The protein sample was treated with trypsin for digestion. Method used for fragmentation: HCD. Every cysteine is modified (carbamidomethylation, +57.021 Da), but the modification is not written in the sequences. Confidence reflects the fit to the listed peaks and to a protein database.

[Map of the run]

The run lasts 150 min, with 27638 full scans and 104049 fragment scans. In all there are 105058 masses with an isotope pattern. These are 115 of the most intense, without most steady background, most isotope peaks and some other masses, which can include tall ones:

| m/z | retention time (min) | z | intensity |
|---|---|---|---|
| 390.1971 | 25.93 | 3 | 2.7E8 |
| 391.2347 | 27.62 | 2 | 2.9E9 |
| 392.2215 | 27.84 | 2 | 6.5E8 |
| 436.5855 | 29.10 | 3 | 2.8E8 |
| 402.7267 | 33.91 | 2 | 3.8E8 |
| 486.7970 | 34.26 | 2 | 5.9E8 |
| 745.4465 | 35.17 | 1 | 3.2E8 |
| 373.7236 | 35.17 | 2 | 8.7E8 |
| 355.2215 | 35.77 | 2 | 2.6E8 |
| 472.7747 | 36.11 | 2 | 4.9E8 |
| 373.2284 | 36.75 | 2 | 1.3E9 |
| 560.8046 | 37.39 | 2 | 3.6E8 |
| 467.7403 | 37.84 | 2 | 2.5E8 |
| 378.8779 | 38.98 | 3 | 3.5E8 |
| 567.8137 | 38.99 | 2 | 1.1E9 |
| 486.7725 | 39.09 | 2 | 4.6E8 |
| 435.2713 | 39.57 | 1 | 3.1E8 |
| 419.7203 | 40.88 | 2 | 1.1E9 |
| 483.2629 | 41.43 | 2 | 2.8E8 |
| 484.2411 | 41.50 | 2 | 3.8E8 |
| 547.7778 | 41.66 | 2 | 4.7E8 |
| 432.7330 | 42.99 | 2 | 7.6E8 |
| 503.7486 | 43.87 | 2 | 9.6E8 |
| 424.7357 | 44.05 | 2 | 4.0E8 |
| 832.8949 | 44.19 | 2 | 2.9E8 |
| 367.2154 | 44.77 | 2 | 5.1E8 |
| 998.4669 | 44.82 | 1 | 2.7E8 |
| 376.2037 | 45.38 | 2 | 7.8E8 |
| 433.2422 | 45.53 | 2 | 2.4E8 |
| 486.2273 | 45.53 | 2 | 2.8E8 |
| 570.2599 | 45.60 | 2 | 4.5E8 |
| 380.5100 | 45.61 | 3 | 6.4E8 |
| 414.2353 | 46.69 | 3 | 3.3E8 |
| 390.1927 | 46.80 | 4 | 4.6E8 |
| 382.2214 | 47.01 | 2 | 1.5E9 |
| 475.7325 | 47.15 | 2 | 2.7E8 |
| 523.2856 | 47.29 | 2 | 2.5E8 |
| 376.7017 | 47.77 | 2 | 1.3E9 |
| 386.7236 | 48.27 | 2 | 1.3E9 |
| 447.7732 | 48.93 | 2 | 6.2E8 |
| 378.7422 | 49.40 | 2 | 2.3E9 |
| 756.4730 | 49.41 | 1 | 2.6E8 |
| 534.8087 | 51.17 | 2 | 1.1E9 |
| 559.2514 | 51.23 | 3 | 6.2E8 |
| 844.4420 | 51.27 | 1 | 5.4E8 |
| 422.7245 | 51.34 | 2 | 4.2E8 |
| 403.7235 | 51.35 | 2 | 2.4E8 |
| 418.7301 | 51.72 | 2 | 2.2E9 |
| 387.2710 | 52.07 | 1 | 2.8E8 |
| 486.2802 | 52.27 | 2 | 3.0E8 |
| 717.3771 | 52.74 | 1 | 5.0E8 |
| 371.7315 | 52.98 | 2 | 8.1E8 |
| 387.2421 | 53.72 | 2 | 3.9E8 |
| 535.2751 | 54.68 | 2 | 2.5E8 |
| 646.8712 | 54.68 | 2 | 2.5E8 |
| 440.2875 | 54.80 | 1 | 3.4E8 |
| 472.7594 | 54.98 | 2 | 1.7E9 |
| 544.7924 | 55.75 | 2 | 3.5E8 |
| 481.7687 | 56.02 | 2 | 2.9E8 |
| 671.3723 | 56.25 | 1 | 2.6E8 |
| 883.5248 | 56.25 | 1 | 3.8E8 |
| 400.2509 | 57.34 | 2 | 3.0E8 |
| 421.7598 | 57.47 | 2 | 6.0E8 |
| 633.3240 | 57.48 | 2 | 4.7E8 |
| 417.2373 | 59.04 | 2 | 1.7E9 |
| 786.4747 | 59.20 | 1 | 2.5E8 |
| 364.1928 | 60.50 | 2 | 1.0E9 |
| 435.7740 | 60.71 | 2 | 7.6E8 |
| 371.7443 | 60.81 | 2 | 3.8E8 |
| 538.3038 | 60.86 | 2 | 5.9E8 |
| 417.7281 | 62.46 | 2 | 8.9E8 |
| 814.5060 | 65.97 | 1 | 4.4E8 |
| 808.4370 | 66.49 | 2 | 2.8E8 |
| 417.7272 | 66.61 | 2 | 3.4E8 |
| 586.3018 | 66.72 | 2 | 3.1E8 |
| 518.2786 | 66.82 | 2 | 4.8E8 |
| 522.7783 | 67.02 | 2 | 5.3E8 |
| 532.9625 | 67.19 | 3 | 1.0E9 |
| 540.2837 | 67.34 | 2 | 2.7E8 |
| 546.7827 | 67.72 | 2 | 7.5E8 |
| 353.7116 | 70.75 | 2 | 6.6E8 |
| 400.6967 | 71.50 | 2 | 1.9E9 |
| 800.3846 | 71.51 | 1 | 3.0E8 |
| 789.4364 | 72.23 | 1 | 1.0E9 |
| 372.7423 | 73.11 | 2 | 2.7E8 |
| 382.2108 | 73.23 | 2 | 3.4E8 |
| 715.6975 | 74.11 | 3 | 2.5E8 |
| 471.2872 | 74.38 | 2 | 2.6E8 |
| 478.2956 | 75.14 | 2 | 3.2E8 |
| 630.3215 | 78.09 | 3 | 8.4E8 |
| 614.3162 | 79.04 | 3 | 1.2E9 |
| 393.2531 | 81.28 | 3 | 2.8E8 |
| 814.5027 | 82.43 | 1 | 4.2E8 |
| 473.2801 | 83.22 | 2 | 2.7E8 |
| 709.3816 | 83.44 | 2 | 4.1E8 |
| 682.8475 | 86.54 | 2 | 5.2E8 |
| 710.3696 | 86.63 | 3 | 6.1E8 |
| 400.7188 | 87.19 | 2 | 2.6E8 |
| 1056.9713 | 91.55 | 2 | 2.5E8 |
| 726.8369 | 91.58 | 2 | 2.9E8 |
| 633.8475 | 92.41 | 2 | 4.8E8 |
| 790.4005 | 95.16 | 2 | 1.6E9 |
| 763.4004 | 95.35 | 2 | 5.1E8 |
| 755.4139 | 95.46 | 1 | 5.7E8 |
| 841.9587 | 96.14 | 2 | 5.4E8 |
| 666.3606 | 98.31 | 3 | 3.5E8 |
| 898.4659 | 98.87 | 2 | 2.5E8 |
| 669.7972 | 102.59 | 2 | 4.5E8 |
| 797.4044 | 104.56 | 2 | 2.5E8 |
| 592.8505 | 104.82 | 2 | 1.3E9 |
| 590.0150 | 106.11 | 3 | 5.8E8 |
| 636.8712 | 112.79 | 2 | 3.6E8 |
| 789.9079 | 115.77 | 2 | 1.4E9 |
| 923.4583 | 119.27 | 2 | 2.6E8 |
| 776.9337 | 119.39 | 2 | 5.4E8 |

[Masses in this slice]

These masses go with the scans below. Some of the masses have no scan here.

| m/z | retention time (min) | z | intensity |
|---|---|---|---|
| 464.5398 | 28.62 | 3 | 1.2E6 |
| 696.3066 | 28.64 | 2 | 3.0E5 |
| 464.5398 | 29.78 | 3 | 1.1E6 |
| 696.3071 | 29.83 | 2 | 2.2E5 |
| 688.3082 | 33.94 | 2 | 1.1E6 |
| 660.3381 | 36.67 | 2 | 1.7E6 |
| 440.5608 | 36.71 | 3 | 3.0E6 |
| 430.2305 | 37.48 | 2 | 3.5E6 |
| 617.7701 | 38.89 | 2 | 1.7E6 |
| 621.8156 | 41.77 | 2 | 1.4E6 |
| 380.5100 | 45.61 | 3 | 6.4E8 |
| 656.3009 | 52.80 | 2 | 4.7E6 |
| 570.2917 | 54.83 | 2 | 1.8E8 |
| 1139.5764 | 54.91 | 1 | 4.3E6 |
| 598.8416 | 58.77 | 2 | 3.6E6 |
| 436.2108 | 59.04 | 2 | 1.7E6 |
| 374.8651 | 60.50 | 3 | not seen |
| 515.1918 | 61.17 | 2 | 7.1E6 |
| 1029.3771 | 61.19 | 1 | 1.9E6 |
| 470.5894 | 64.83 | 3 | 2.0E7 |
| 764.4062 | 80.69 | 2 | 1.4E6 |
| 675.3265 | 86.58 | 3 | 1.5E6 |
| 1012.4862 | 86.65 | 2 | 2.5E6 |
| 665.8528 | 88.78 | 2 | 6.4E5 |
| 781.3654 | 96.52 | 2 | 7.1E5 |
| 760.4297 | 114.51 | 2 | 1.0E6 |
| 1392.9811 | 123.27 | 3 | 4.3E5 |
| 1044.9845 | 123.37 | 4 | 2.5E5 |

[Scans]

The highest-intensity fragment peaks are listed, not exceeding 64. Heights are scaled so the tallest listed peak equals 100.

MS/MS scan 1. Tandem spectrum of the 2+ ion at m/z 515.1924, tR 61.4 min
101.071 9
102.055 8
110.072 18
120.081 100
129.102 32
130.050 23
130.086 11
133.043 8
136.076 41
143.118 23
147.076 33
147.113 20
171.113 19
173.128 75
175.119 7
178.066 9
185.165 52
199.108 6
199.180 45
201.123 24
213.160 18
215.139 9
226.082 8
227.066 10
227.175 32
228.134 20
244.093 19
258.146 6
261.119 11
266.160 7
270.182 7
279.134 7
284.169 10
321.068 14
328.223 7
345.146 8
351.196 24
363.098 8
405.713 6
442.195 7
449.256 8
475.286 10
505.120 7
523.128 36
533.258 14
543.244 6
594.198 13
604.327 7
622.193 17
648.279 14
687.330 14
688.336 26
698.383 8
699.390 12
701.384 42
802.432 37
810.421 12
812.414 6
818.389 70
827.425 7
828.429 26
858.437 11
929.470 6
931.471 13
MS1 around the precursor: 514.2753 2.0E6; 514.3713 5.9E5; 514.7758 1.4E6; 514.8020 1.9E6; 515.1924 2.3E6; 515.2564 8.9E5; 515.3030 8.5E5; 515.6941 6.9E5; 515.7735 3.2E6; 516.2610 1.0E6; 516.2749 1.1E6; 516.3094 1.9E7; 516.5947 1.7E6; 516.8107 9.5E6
Explained peaks:
mz,ion
101.071,imm. Q
120.081,imm. F
130.050,y1-NH3
133.043,a1
147.076,y1
244.093,y2-NH3
261.119,y2
321.068,b2
363.098,CSD internal
505.120,b4-H2O
523.128,b4
594.198,a5
622.193,b5
Candidate sequences:
1. CCSDVFNQ	98%

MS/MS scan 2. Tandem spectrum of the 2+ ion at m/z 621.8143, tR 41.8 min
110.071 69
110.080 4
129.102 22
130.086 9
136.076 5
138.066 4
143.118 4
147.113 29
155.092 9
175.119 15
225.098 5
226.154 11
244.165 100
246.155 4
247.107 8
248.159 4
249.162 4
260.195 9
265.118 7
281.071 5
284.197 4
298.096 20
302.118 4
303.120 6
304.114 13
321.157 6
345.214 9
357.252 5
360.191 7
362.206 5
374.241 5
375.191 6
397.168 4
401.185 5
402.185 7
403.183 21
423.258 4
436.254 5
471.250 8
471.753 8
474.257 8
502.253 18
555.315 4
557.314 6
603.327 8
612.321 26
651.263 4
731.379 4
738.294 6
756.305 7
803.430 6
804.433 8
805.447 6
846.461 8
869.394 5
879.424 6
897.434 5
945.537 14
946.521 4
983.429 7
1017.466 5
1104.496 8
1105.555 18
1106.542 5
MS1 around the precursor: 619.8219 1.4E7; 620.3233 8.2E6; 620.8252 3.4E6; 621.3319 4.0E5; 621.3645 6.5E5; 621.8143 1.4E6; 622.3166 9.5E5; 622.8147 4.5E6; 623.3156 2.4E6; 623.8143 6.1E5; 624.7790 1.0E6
Explained peaks:
mz,ion
110.071,imm. H
129.102,y1-H2O
130.086,y1-NH3
147.113,y1
260.195,y2
298.096,b2
374.241,y3
397.168,b3
651.263,b6-H2O
738.294,b7-H2O
756.305,b7
846.461,y8
869.394,b8
945.537,y9
983.429,b9
1105.555,y10
Candidate sequences:
1. HCVNSASLNLK	99%

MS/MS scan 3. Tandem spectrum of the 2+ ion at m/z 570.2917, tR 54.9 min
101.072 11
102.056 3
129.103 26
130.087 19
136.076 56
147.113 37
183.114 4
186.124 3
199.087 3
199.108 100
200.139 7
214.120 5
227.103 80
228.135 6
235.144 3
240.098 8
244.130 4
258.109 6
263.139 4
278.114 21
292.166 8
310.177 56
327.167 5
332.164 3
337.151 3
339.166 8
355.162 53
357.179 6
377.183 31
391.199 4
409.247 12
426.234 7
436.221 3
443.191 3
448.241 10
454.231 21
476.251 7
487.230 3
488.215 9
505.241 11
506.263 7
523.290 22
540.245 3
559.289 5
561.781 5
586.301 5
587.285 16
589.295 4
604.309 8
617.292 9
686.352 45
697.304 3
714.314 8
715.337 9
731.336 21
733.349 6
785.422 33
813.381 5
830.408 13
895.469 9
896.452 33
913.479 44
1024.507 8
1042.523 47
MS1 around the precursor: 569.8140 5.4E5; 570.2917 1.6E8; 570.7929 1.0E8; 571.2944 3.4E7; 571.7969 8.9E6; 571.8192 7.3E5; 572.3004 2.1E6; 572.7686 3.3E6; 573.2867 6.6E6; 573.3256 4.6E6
Explained peaks:
mz,ion
101.072,imm. Q
102.056,imm. E
129.103,y1-H2O
130.087,y1-NH3
136.076,imm. Y
147.113,y1
186.124,NV-CO internal
199.108,a2
200.139,QV-CO internal
214.120,NV internal
227.103,b2
228.135,QV internal
235.144,VY-CO internal
240.098,EQ-H2O internal
258.109,EQ internal
263.139,VY internal
278.114,YN internal
292.166,y2-H2O
310.177,y2
327.167,a3
337.151,b3-H2O
339.166,EQV-H2O internal
355.162,b3
357.179,EQV internal
377.183,VYN internal
391.199,QVY internal
409.247,y3
426.234,a4
436.221,b4-H2O
454.231,b4
476.251,VYNV internal
505.241,QVYN internal
506.263,y4-NH3
523.290,y4
540.245,YNVY internal
561.781,precursor-NH3++
617.292,b5
686.352,y5
714.314,b6-NH3
731.336,b6
785.422,y6
813.381,b7-NH3
830.408,b7
896.452,y7-NH3
913.479,y7
1024.507,y8-H2O
1042.523,y8
Candidate sequences:
1. PEQVYNVYK	99%

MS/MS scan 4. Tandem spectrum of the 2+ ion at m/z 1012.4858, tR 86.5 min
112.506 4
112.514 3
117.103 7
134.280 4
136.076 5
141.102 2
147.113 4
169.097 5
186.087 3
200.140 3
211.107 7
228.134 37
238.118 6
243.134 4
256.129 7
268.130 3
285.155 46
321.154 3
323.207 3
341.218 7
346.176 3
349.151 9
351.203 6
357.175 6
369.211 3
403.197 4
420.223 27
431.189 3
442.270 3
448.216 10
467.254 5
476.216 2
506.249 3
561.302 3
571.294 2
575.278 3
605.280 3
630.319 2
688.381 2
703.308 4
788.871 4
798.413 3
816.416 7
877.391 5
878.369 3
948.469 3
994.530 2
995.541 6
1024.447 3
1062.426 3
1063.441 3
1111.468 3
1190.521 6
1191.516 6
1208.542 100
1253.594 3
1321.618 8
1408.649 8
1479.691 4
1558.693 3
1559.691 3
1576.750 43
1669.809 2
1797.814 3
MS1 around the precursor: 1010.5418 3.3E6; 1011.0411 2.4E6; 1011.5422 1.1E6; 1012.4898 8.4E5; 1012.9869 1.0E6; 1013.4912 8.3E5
Explained peaks:
mz,ion
136.076,imm. Y
141.102,PA-CO internal
147.113,y1
169.097,PA internal
186.087,QG internal
200.140,a2
211.107,b2-NH3
228.134,b2
238.118,PAS-H2O internal
256.129,PAS internal
268.130,b3-NH3
285.155,b3
349.151,QGY internal
369.211,PASI internal
420.223,a4
431.189,b4-NH3
448.216,b4
506.249,y4
703.308,PSFNQE internal
788.871,y14++
798.413,b8-H2O
816.416,b8
877.391,y7
1024.447,y8
1190.521,y10-H2O
1191.516,y10-NH3
1208.542,y10
1321.618,y11
1408.649,y12
1479.691,y13
1559.691,y14-NH3
1576.750,y14
Candidate sequences:
1. VQGYPASIPSFNQETEEK	99%

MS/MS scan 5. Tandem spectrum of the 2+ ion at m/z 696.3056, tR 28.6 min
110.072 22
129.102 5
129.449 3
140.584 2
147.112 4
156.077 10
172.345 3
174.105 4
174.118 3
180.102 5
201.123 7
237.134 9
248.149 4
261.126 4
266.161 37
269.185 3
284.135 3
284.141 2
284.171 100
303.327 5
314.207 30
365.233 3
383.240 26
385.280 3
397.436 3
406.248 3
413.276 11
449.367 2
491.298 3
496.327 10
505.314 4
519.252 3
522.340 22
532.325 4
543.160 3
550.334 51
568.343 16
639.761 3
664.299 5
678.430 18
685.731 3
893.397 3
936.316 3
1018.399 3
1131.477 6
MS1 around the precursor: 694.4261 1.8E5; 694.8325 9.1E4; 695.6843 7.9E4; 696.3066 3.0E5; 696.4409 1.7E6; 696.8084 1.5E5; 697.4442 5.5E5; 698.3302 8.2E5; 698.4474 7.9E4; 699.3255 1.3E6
Explained peaks:
mz,ion
110.072,imm. H
129.102,y1-H2O
147.112,y1
261.126,b2
519.252,y5
639.761,y11++
1018.399,y9
Candidate sequences:
1. IM[Oxidation]IDCSHGNSNK	90%

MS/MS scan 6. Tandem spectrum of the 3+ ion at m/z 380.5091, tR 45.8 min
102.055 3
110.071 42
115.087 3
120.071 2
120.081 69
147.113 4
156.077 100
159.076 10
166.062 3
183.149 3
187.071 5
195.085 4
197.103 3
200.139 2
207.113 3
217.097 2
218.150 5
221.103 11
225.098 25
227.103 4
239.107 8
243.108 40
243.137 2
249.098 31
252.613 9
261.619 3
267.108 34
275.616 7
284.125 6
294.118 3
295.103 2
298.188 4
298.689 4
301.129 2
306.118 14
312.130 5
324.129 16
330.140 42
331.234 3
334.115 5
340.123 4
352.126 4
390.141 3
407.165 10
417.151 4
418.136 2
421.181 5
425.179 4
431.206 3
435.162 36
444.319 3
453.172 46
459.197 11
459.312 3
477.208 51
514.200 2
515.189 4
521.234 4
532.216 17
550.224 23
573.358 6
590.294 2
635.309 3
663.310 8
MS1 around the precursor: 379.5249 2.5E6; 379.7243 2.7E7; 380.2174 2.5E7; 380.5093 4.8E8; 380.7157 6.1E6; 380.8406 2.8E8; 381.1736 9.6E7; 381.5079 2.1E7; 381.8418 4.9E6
Explained peaks:
mz,ion
102.055,imm. E
147.113,y1
239.107,b4++
267.108,y4-NH3++
275.616,y4++
431.206,y7-NH3++
459.197,b4-H2O
477.208,b4
532.216,y4-H2O
550.224,y4
590.294,b5
663.310,y5
Candidate sequences:
1. TCKSINECK	50%

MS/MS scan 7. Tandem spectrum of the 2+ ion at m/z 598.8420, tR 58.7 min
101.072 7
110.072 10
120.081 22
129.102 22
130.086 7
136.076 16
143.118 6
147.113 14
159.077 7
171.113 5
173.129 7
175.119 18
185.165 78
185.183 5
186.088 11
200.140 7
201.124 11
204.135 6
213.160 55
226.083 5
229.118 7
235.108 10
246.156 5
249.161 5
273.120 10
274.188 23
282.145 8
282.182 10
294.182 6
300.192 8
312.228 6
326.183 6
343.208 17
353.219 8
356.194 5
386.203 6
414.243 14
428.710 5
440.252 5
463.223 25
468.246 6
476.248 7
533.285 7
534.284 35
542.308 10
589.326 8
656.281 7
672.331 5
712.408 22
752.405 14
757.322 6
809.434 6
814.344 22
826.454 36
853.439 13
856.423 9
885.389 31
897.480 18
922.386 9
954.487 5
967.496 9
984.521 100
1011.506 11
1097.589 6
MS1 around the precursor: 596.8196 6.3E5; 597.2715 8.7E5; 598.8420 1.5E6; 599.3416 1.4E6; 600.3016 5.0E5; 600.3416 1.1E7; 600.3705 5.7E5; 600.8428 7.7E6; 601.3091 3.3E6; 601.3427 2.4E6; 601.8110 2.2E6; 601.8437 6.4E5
Explained peaks:
mz,ion
101.072,imm. Q
143.118,LG-CO internal
159.077,SA internal
171.113,LG internal
173.129,LS-CO internal
175.119,y1
185.165,a2
186.088,AN internal
201.124,LS internal
213.160,b2
246.156,y2
273.120,SAN internal
282.182,b3-H2O
300.192,b3
326.183,y3-NH3
343.208,y3
353.219,b4-H2O
356.194,ANLG internal
386.203,LSAN internal
414.243,y4
468.246,b5-NH3
542.308,y5
712.408,y7
809.434,y8-NH3
826.454,y8
897.480,y9
967.496,y10-NH3
984.521,y10
Candidate sequences:
1. VLSANLGQAPAR	99%

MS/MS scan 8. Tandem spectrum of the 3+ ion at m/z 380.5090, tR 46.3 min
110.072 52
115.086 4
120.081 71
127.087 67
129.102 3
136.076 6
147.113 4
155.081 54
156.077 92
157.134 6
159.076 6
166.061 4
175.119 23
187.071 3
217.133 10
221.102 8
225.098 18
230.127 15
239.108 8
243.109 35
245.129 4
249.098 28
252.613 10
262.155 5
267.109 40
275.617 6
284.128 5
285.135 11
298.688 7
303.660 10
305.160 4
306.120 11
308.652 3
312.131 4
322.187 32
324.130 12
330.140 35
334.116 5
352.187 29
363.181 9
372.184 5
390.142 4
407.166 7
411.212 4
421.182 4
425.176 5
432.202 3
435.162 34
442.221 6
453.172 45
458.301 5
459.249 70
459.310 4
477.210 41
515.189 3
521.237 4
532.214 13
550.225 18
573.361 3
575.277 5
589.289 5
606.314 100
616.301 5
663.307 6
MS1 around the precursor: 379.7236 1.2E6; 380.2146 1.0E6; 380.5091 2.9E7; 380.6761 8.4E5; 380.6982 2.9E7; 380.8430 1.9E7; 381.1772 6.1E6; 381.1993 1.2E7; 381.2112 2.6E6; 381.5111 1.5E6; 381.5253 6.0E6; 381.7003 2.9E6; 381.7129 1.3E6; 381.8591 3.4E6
Explained peaks:
mz,ion
129.102,y1-H2O
147.113,y1
239.108,b4++
275.617,y4++
477.210,b4
532.214,y4-H2O
550.225,y4
663.307,y5
Candidate sequences:
1. TCKSINECK	55%

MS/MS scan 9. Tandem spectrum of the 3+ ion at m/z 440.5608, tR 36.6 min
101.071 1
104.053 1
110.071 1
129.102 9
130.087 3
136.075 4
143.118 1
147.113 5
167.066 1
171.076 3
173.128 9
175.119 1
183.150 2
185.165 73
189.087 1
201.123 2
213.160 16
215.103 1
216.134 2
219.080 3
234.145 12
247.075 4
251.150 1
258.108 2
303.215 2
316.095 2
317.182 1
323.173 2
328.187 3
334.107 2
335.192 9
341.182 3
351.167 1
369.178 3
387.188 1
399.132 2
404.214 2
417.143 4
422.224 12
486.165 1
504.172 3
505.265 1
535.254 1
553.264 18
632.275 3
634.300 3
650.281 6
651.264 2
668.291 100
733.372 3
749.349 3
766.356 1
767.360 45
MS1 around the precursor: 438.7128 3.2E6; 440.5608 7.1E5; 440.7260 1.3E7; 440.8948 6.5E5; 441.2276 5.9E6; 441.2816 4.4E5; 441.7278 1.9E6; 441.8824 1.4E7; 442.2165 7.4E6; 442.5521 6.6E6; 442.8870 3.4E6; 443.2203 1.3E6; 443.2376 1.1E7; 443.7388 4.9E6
Explained peaks:
mz,ion
129.102,y1-H2O
130.087,y1-NH3
147.113,y1
173.128,a2
201.123,b2
505.265,y4
634.300,y5
733.372,y6
Candidate sequences:
1. TVESGIVEDDKK	90%

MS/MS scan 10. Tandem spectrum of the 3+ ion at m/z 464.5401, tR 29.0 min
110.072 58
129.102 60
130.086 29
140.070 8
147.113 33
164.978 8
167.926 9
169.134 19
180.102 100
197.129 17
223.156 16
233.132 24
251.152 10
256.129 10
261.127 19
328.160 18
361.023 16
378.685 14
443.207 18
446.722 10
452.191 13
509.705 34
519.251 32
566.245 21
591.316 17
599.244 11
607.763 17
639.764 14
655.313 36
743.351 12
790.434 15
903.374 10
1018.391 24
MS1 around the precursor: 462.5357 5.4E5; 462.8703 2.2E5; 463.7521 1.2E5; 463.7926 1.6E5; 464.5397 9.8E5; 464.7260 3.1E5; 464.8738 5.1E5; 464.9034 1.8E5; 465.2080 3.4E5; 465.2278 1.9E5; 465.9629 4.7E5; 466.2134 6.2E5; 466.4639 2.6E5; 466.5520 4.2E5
Same neutral mass as scan 5, in a different charge state and at about the same time. Shared peaks include that scan's b2, y1, y5, y9 and y11++.
Explained peaks:
mz,ion
110.072,imm. H
129.102,y1-H2O
130.086,y1-NH3
147.113,y1
197.129,b2-CH4SO
233.132,a2
261.127,b2
443.207,precursor-CH4SO+++
452.191,y8++
509.705,y9++
519.251,y5
566.245,y10++
607.763,y11-CH4SO++
639.764,y11++
743.351,y7
903.374,y8
1018.391,y9
Candidate sequences:
1. IM[Oxidation]IDCSHGNSNK	99%

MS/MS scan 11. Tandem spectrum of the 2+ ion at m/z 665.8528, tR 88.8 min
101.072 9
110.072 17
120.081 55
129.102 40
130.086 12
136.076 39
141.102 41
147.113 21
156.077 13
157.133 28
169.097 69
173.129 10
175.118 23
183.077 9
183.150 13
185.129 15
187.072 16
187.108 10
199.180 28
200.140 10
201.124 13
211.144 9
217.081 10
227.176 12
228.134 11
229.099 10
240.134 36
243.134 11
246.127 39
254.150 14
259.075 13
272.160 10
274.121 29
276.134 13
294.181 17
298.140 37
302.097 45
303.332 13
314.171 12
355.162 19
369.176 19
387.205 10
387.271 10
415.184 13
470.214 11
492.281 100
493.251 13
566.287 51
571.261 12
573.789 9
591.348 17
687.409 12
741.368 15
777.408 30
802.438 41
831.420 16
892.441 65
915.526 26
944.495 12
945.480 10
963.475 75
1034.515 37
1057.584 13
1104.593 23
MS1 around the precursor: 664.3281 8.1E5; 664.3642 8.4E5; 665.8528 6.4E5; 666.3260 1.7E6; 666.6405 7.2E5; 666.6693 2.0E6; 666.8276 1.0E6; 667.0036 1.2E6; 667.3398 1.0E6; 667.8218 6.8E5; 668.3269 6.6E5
Explained peaks: none
Candidate sequences: none found

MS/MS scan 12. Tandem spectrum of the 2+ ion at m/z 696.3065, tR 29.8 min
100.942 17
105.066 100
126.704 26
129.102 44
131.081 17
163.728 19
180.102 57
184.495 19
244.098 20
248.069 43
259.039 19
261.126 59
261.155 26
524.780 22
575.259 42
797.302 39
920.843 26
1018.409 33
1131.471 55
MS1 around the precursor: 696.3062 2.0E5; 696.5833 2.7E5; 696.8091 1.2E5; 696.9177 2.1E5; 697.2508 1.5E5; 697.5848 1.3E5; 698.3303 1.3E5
Explained peaks:
mz,ion
129.102,y1-H2O
261.126,b2
261.155,y2
1018.409,y9
1131.471,b10
Candidate sequences:
1. IM[Oxidation]IDCSHGNSNK	90%

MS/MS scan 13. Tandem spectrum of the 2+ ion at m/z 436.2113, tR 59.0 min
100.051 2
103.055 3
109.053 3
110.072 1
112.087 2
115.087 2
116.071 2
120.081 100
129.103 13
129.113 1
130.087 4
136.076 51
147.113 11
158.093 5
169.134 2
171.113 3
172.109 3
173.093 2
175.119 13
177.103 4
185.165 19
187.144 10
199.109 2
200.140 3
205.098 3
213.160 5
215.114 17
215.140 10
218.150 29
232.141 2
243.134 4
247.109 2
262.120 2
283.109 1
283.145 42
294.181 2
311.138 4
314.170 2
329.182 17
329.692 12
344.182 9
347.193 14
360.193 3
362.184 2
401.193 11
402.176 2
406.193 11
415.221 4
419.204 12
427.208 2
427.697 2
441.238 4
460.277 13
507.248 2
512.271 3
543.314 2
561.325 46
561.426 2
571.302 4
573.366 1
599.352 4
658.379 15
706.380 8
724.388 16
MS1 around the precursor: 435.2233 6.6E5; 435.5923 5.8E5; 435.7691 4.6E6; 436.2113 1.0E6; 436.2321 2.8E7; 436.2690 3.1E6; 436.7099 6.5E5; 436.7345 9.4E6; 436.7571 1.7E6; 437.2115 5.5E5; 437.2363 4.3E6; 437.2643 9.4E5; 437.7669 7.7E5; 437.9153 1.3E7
Explained peaks:
mz,ion
129.103,y1-H2O
130.087,y1-NH3
136.076,imm. Y
147.113,y1
200.140,y2-H2O
218.150,y2
247.109,b2-CH4SO
283.109,a2
314.170,LEA internal
329.182,y3-H2O
344.182,TLE internal
347.193,y3
415.221,TLEA internal
427.208,precursor-H2O++
460.277,y4
507.248,YTLE internal
543.314,y5-H2O
561.325,y5
706.380,y6-H2O
724.388,y6
Candidate sequences:
1. M[Oxidation]YTLEAK	90%

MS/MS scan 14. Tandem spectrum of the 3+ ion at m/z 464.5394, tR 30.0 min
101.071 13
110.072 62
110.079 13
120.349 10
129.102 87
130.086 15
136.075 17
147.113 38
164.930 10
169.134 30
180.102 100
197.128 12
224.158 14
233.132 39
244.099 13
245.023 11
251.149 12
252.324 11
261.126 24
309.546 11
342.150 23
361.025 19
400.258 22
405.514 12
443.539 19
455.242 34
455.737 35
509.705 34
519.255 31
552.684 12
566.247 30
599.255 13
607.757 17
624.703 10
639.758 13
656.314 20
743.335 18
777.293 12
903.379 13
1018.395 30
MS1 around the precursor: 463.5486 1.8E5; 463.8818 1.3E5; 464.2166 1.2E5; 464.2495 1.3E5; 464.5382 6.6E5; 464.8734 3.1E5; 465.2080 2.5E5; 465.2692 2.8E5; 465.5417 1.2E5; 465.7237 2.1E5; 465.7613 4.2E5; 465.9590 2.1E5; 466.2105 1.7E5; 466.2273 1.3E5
Same neutral mass as scan 5, in a different charge state. The peaks in common include scan 5's b2, y1, y5, y9 and y11++.
Explained peaks:
mz,ion
110.072,imm. H
129.102,y1-H2O
130.086,y1-NH3
147.113,y1
197.128,b2-CH4SO
233.132,a2
261.126,b2
509.705,y9++
519.255,y5
566.247,y10++
639.758,y11++
656.314,y6
743.335,y7
903.379,y8
1018.395,y9
Candidate sequences:
1. IM[Oxidation]IDCSHGNSNK	99%

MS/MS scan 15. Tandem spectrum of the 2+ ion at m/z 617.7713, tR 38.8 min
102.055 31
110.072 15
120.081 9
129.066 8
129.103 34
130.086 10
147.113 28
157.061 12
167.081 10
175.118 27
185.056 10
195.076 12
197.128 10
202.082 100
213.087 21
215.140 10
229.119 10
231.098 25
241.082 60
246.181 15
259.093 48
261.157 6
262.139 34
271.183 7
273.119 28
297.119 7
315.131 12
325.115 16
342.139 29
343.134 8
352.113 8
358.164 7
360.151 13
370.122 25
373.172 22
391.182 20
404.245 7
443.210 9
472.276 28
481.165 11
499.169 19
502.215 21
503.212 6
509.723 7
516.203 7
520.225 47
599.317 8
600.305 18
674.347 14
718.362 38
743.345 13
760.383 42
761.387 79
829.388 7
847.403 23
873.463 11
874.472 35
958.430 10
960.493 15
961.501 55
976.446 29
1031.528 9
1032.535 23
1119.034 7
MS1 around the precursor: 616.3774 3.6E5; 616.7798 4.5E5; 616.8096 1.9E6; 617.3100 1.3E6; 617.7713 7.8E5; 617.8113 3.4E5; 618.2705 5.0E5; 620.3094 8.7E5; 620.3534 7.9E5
Explained peaks:
mz,ion
102.055,a1
129.103,y1-H2O
130.086,y1-NH3
147.113,y1
231.098,a2
241.082,b2-H2O
259.093,b2
262.139,y2
370.122,b3-H2O
373.172,y3-H2O
391.182,y3
499.169,b4-H2O
502.215,y4-H2O
520.225,y4
718.362,y6
829.388,y7-H2O
847.403,y7
958.430,y8-H2O
976.446,y8
Candidate sequences:
1. EEEEVVEEDK	99%

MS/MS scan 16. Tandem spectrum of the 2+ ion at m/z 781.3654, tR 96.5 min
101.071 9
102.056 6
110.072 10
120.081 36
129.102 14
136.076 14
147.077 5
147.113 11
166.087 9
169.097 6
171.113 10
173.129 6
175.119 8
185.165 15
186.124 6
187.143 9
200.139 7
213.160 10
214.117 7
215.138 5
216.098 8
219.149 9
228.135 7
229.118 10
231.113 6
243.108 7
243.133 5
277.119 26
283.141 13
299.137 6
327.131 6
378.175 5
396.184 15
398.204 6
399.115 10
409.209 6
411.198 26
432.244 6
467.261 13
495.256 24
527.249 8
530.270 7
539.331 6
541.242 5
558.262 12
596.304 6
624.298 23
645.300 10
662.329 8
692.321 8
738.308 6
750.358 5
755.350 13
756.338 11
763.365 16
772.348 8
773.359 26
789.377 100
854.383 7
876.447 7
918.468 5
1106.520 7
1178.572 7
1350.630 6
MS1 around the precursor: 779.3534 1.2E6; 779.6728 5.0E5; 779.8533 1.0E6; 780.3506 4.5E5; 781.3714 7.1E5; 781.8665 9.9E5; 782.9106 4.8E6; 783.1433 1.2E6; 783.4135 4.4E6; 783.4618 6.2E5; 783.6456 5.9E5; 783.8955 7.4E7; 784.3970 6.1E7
Explained peaks:
mz,ion
101.071,imm. Q
102.056,imm. E
120.081,imm. F
166.087,y1
169.097,b2
186.124,NV-CO internal
214.117,NV internal
216.098,SQ internal
229.118,VE internal
243.108,NQ internal
277.119,y2-H2O
283.141,b3
299.137,PSN internal
398.204,PSNV internal
411.198,b4
495.256,PPSNV internal
527.249,PSNVE internal
530.270,a5
541.242,b5-NH3
558.262,b5
624.298,PPSNVE internal
645.300,b6
692.321,y6
755.350,b7-H2O
756.338,b7-NH3
773.359,b7
789.377,y7
Candidate sequences:
1. PANQFSQPPSNVEF	99%

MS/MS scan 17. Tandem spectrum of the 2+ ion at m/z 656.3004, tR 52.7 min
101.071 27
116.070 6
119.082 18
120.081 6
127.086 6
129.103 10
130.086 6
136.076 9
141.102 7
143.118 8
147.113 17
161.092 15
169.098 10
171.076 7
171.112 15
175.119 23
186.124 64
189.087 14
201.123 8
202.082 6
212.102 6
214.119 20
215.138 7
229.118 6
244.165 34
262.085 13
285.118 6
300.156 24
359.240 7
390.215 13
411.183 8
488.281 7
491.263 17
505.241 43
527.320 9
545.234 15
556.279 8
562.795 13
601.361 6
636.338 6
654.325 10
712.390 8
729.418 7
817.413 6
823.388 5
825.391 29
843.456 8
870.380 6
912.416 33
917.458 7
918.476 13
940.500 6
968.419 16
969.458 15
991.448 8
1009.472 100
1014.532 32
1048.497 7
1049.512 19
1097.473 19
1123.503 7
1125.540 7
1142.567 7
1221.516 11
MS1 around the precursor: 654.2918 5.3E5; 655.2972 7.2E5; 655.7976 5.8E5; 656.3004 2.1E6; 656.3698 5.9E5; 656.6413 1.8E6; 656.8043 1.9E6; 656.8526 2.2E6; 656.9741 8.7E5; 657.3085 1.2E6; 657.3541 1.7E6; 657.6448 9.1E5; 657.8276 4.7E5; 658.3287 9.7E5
Explained peaks:
mz,ion
129.103,y1-H2O
130.086,y1-NH3
136.076,imm. Y
147.113,y1
161.092,a2
171.076,b2-H2O
189.087,b2
285.118,b3-H2O
390.215,y3
491.263,y4
505.241,y9++
654.325,y5
825.391,y7
912.416,y8
1009.472,y9
1123.503,y10
Candidate sequences:
1. TSNPSGNYTGWK	99%

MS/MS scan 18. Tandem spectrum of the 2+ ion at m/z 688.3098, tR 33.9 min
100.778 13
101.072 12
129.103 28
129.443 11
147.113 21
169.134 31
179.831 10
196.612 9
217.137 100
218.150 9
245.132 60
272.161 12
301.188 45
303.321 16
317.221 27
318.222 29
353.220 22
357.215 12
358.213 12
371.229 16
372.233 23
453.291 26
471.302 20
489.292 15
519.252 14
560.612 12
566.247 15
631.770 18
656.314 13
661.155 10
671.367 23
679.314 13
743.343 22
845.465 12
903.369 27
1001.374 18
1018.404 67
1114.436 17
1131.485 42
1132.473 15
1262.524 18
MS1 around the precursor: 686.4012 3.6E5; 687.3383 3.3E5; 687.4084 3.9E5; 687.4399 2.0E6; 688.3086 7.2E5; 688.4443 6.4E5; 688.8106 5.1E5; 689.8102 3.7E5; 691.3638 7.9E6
Relative to scan 14, this peptide measures about 15.99 Da lighter. Shared peaks include that scan's y1, y5, y6, y7, y8, y9 and y10++. Shifted by that mass, divided by the ion's charge: that scan's b2 to 245.132, y11++ to 631.770.
Explained peaks:
mz,ion
129.103,y1-H2O
147.113,y1
217.137,a2
245.132,b2
358.213,b3
519.252,y5
566.247,y10++
631.770,y11++
656.314,y6
743.343,y7
903.369,y8
1001.374,y9-NH3
1018.404,y9
1131.485,y10
1262.524,y11
Candidate sequences:
1. IMIDCSHGNSNK	99%

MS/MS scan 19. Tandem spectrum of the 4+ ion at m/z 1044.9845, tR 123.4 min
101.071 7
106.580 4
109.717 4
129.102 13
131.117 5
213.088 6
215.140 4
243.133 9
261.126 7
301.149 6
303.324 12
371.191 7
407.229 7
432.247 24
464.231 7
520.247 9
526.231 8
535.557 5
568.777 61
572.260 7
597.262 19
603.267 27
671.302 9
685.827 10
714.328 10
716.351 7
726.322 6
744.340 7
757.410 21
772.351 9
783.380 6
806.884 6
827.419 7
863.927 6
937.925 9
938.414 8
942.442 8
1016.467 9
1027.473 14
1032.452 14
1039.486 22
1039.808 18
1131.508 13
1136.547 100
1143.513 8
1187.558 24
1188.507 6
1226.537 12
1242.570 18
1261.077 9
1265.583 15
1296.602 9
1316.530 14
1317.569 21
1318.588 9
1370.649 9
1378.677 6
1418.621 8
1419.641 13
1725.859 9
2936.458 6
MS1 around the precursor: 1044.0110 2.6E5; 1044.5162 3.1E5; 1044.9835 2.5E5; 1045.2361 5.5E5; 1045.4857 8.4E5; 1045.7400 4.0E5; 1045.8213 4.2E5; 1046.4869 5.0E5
Explained peaks:
mz,ion
101.071,imm. Q
129.102,y1-H2O
213.088,PD internal
215.140,IE-CO internal
243.133,IE internal
261.126,M[Oxidation]L internal
371.191,QIE internal
464.231,y4
520.247,y9++
568.777,y10++
572.260,b11++
685.827,b13++
714.328,y6
783.380,b7
806.884,b15++
827.419,y7
942.442,y8
1039.486,y9
1136.547,y10
1143.513,b11
1226.537,y21++
1242.570,b12
1265.583,y11
1370.649,b13
1378.677,y12
1725.859,b16
Candidate sequences:
1. KAPEDIEGSDTVQIELPESSFESYM[Oxidation]LEPPDLSYETSK	90%

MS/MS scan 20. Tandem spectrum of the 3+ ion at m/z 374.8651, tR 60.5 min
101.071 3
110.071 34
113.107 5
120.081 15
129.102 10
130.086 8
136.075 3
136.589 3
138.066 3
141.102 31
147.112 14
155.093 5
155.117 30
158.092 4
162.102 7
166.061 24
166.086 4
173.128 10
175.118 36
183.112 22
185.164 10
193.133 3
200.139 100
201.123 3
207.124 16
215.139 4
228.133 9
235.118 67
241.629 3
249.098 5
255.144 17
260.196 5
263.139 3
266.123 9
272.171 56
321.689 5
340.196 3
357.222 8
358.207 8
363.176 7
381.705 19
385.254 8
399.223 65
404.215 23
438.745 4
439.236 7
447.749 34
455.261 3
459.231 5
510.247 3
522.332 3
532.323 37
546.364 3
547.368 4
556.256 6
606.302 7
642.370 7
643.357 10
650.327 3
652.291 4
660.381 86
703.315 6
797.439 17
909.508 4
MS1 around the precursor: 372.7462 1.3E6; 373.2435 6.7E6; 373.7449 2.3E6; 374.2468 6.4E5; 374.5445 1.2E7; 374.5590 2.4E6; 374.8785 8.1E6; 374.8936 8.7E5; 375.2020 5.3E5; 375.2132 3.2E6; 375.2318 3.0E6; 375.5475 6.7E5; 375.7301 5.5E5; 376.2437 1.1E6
Explained peaks: none
Candidate sequences: unidentified

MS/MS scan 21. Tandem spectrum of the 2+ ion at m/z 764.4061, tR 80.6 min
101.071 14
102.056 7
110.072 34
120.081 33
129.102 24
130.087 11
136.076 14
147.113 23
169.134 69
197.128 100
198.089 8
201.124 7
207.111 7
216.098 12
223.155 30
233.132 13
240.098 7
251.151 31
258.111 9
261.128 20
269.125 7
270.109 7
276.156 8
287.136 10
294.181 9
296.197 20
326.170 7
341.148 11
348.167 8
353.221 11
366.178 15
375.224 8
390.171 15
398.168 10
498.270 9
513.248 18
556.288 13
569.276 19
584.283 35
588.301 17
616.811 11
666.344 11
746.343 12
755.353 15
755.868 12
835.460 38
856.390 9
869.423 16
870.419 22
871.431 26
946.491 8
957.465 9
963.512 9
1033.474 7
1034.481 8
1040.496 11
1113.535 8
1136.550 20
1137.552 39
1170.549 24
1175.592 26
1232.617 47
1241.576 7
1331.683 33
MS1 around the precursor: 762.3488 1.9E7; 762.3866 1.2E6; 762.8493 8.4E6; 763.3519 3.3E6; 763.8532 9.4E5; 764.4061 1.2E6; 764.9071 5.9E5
Explained peaks:
mz,ion
101.071,imm. Q
102.056,imm. E
129.102,y1-H2O
130.087,y1-NH3
136.076,imm. Y
147.113,y1
169.134,a2
197.128,b2
201.124,SI internal
270.109,GPD internal
276.156,y2
296.197,b3
341.148,PDQ internal
353.221,b4
375.224,y3
398.168,GPDQ internal
588.301,y10++
616.811,y11++
666.344,y12++
835.460,y7
946.491,y8-NH3
963.512,y8
1040.496,b10
1175.592,y10
1232.617,y11
1331.683,y12
Candidate sequences:
1. PVVGPDQPYSIVEK	99%

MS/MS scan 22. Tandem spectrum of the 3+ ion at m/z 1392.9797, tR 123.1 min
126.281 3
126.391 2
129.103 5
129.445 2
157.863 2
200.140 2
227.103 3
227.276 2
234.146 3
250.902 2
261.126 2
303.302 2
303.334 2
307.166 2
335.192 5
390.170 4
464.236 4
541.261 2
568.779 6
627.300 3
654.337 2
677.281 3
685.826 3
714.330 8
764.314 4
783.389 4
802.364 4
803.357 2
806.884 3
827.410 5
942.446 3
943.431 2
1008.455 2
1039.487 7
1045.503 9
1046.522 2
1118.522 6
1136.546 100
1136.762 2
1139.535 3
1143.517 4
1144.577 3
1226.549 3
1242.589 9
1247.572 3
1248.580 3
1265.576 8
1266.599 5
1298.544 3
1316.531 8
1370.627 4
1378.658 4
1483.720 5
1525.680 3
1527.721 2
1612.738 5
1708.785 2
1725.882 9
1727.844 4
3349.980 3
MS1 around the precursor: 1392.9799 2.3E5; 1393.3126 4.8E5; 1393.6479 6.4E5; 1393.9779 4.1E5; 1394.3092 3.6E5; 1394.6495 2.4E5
The same neutral mass as scan 19, at another charge and at about the same time. The peaks in common include that scan's y7, y8, y9, y10, y10++, y11, y12 and y21++.
Explained peaks:
mz,ion
129.103,y1-H2O
200.140,b2
227.103,PE internal
234.146,y2
261.126,M[Oxidation]L internal
335.192,y3
390.170,M[Oxidation]LE internal
464.236,y4
541.261,b5
568.779,y10++
627.300,y5
654.337,b6
677.281,PESSFE internal
685.826,b13++
714.330,y6
783.389,b7
806.884,b15++
827.410,y7
942.446,y8
1039.487,y9
1118.522,y10-H2O
1136.546,y10
1143.517,b11
1226.549,y21++
1242.589,b12
1247.572,y11-H2O
1248.580,y11-NH3
1265.576,y11
1370.627,b13
1378.658,y12
1483.720,b14
1525.680,y13
1725.882,b16
Candidate sequences:
1. KAPEDIEGSDTVQIELPESSFESYM[Oxidation]LEPPDLSYETSK	99%

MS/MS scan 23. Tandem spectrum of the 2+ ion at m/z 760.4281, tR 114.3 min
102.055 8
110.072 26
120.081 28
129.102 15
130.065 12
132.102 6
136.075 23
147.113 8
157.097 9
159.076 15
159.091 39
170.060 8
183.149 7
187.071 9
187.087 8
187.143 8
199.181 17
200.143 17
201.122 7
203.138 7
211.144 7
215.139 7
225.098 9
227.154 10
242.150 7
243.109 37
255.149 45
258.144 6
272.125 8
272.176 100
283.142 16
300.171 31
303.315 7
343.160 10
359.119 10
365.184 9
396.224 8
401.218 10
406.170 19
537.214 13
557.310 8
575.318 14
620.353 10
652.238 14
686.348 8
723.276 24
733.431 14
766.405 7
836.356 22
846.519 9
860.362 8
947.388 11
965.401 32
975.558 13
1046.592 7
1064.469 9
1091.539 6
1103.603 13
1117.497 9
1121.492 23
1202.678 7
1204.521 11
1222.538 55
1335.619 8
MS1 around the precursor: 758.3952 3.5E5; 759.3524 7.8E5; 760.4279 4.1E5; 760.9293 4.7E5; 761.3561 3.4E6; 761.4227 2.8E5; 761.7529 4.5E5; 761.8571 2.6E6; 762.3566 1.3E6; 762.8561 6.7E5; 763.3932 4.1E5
Explained peaks:
mz,ion
102.055,imm. E
110.072,imm. H
132.102,y1
199.181,a2
203.138,y2
620.353,b6
733.431,b7
846.519,b8
975.558,b9
1046.592,b10
1103.603,b11
1202.678,b12
Candidate sequences:
1. LLGAQHLIEAGVDAL	90%

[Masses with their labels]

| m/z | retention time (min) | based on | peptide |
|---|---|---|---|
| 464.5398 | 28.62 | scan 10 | IM[Oxidation]IDCSHGNSNK |
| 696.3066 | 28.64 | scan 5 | IM[Oxidation]IDCSHGNSNK |
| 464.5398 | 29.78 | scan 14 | IM[Oxidation]IDCSHGNSNK |
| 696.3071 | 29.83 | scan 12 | IM[Oxidation]IDCSHGNSNK |
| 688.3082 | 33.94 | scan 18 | IMIDCSHGNSNK |
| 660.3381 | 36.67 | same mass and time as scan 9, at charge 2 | TVESGIVEDDKK |
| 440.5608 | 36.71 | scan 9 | TVESGIVEDDKK |
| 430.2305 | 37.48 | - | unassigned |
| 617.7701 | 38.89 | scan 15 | EEEEVVEEDK |
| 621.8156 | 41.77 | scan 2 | HCVNSASLNLK |
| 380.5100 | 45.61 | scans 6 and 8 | TCKSINECK (uncertain) |
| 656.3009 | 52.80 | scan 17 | TSNPSGNYTGWK |
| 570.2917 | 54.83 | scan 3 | PEQVYNVYK |
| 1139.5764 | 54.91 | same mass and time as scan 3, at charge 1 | PEQVYNVYK |
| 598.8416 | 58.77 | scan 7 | VLSANLGQAPAR |
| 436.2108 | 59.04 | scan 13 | M[Oxidation]YTLEAK |
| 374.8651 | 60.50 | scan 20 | unassigned |
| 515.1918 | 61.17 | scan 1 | CCSDVFNQ |
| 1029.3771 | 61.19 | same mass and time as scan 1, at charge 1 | CCSDVFNQ |
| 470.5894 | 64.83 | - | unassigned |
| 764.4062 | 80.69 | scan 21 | PVVGPDQPYSIVEK |
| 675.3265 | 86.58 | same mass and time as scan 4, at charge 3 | VQGYPASIPSFNQETEEK |
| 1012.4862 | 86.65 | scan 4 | VQGYPASIPSFNQETEEK |
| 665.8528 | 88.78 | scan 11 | unassigned |
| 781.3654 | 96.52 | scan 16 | PANQFSQPPSNVEF |
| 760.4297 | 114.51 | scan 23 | LLGAQHLIEAGVDAL |
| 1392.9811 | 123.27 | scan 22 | KAPEDIEGSDTVQIELPESSFESYM[Oxidation]LEPPDLSYETSK |
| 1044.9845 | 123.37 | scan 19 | KAPEDIEGSDTVQIELPESSFESYM[Oxidation]LEPPDLSYETSK |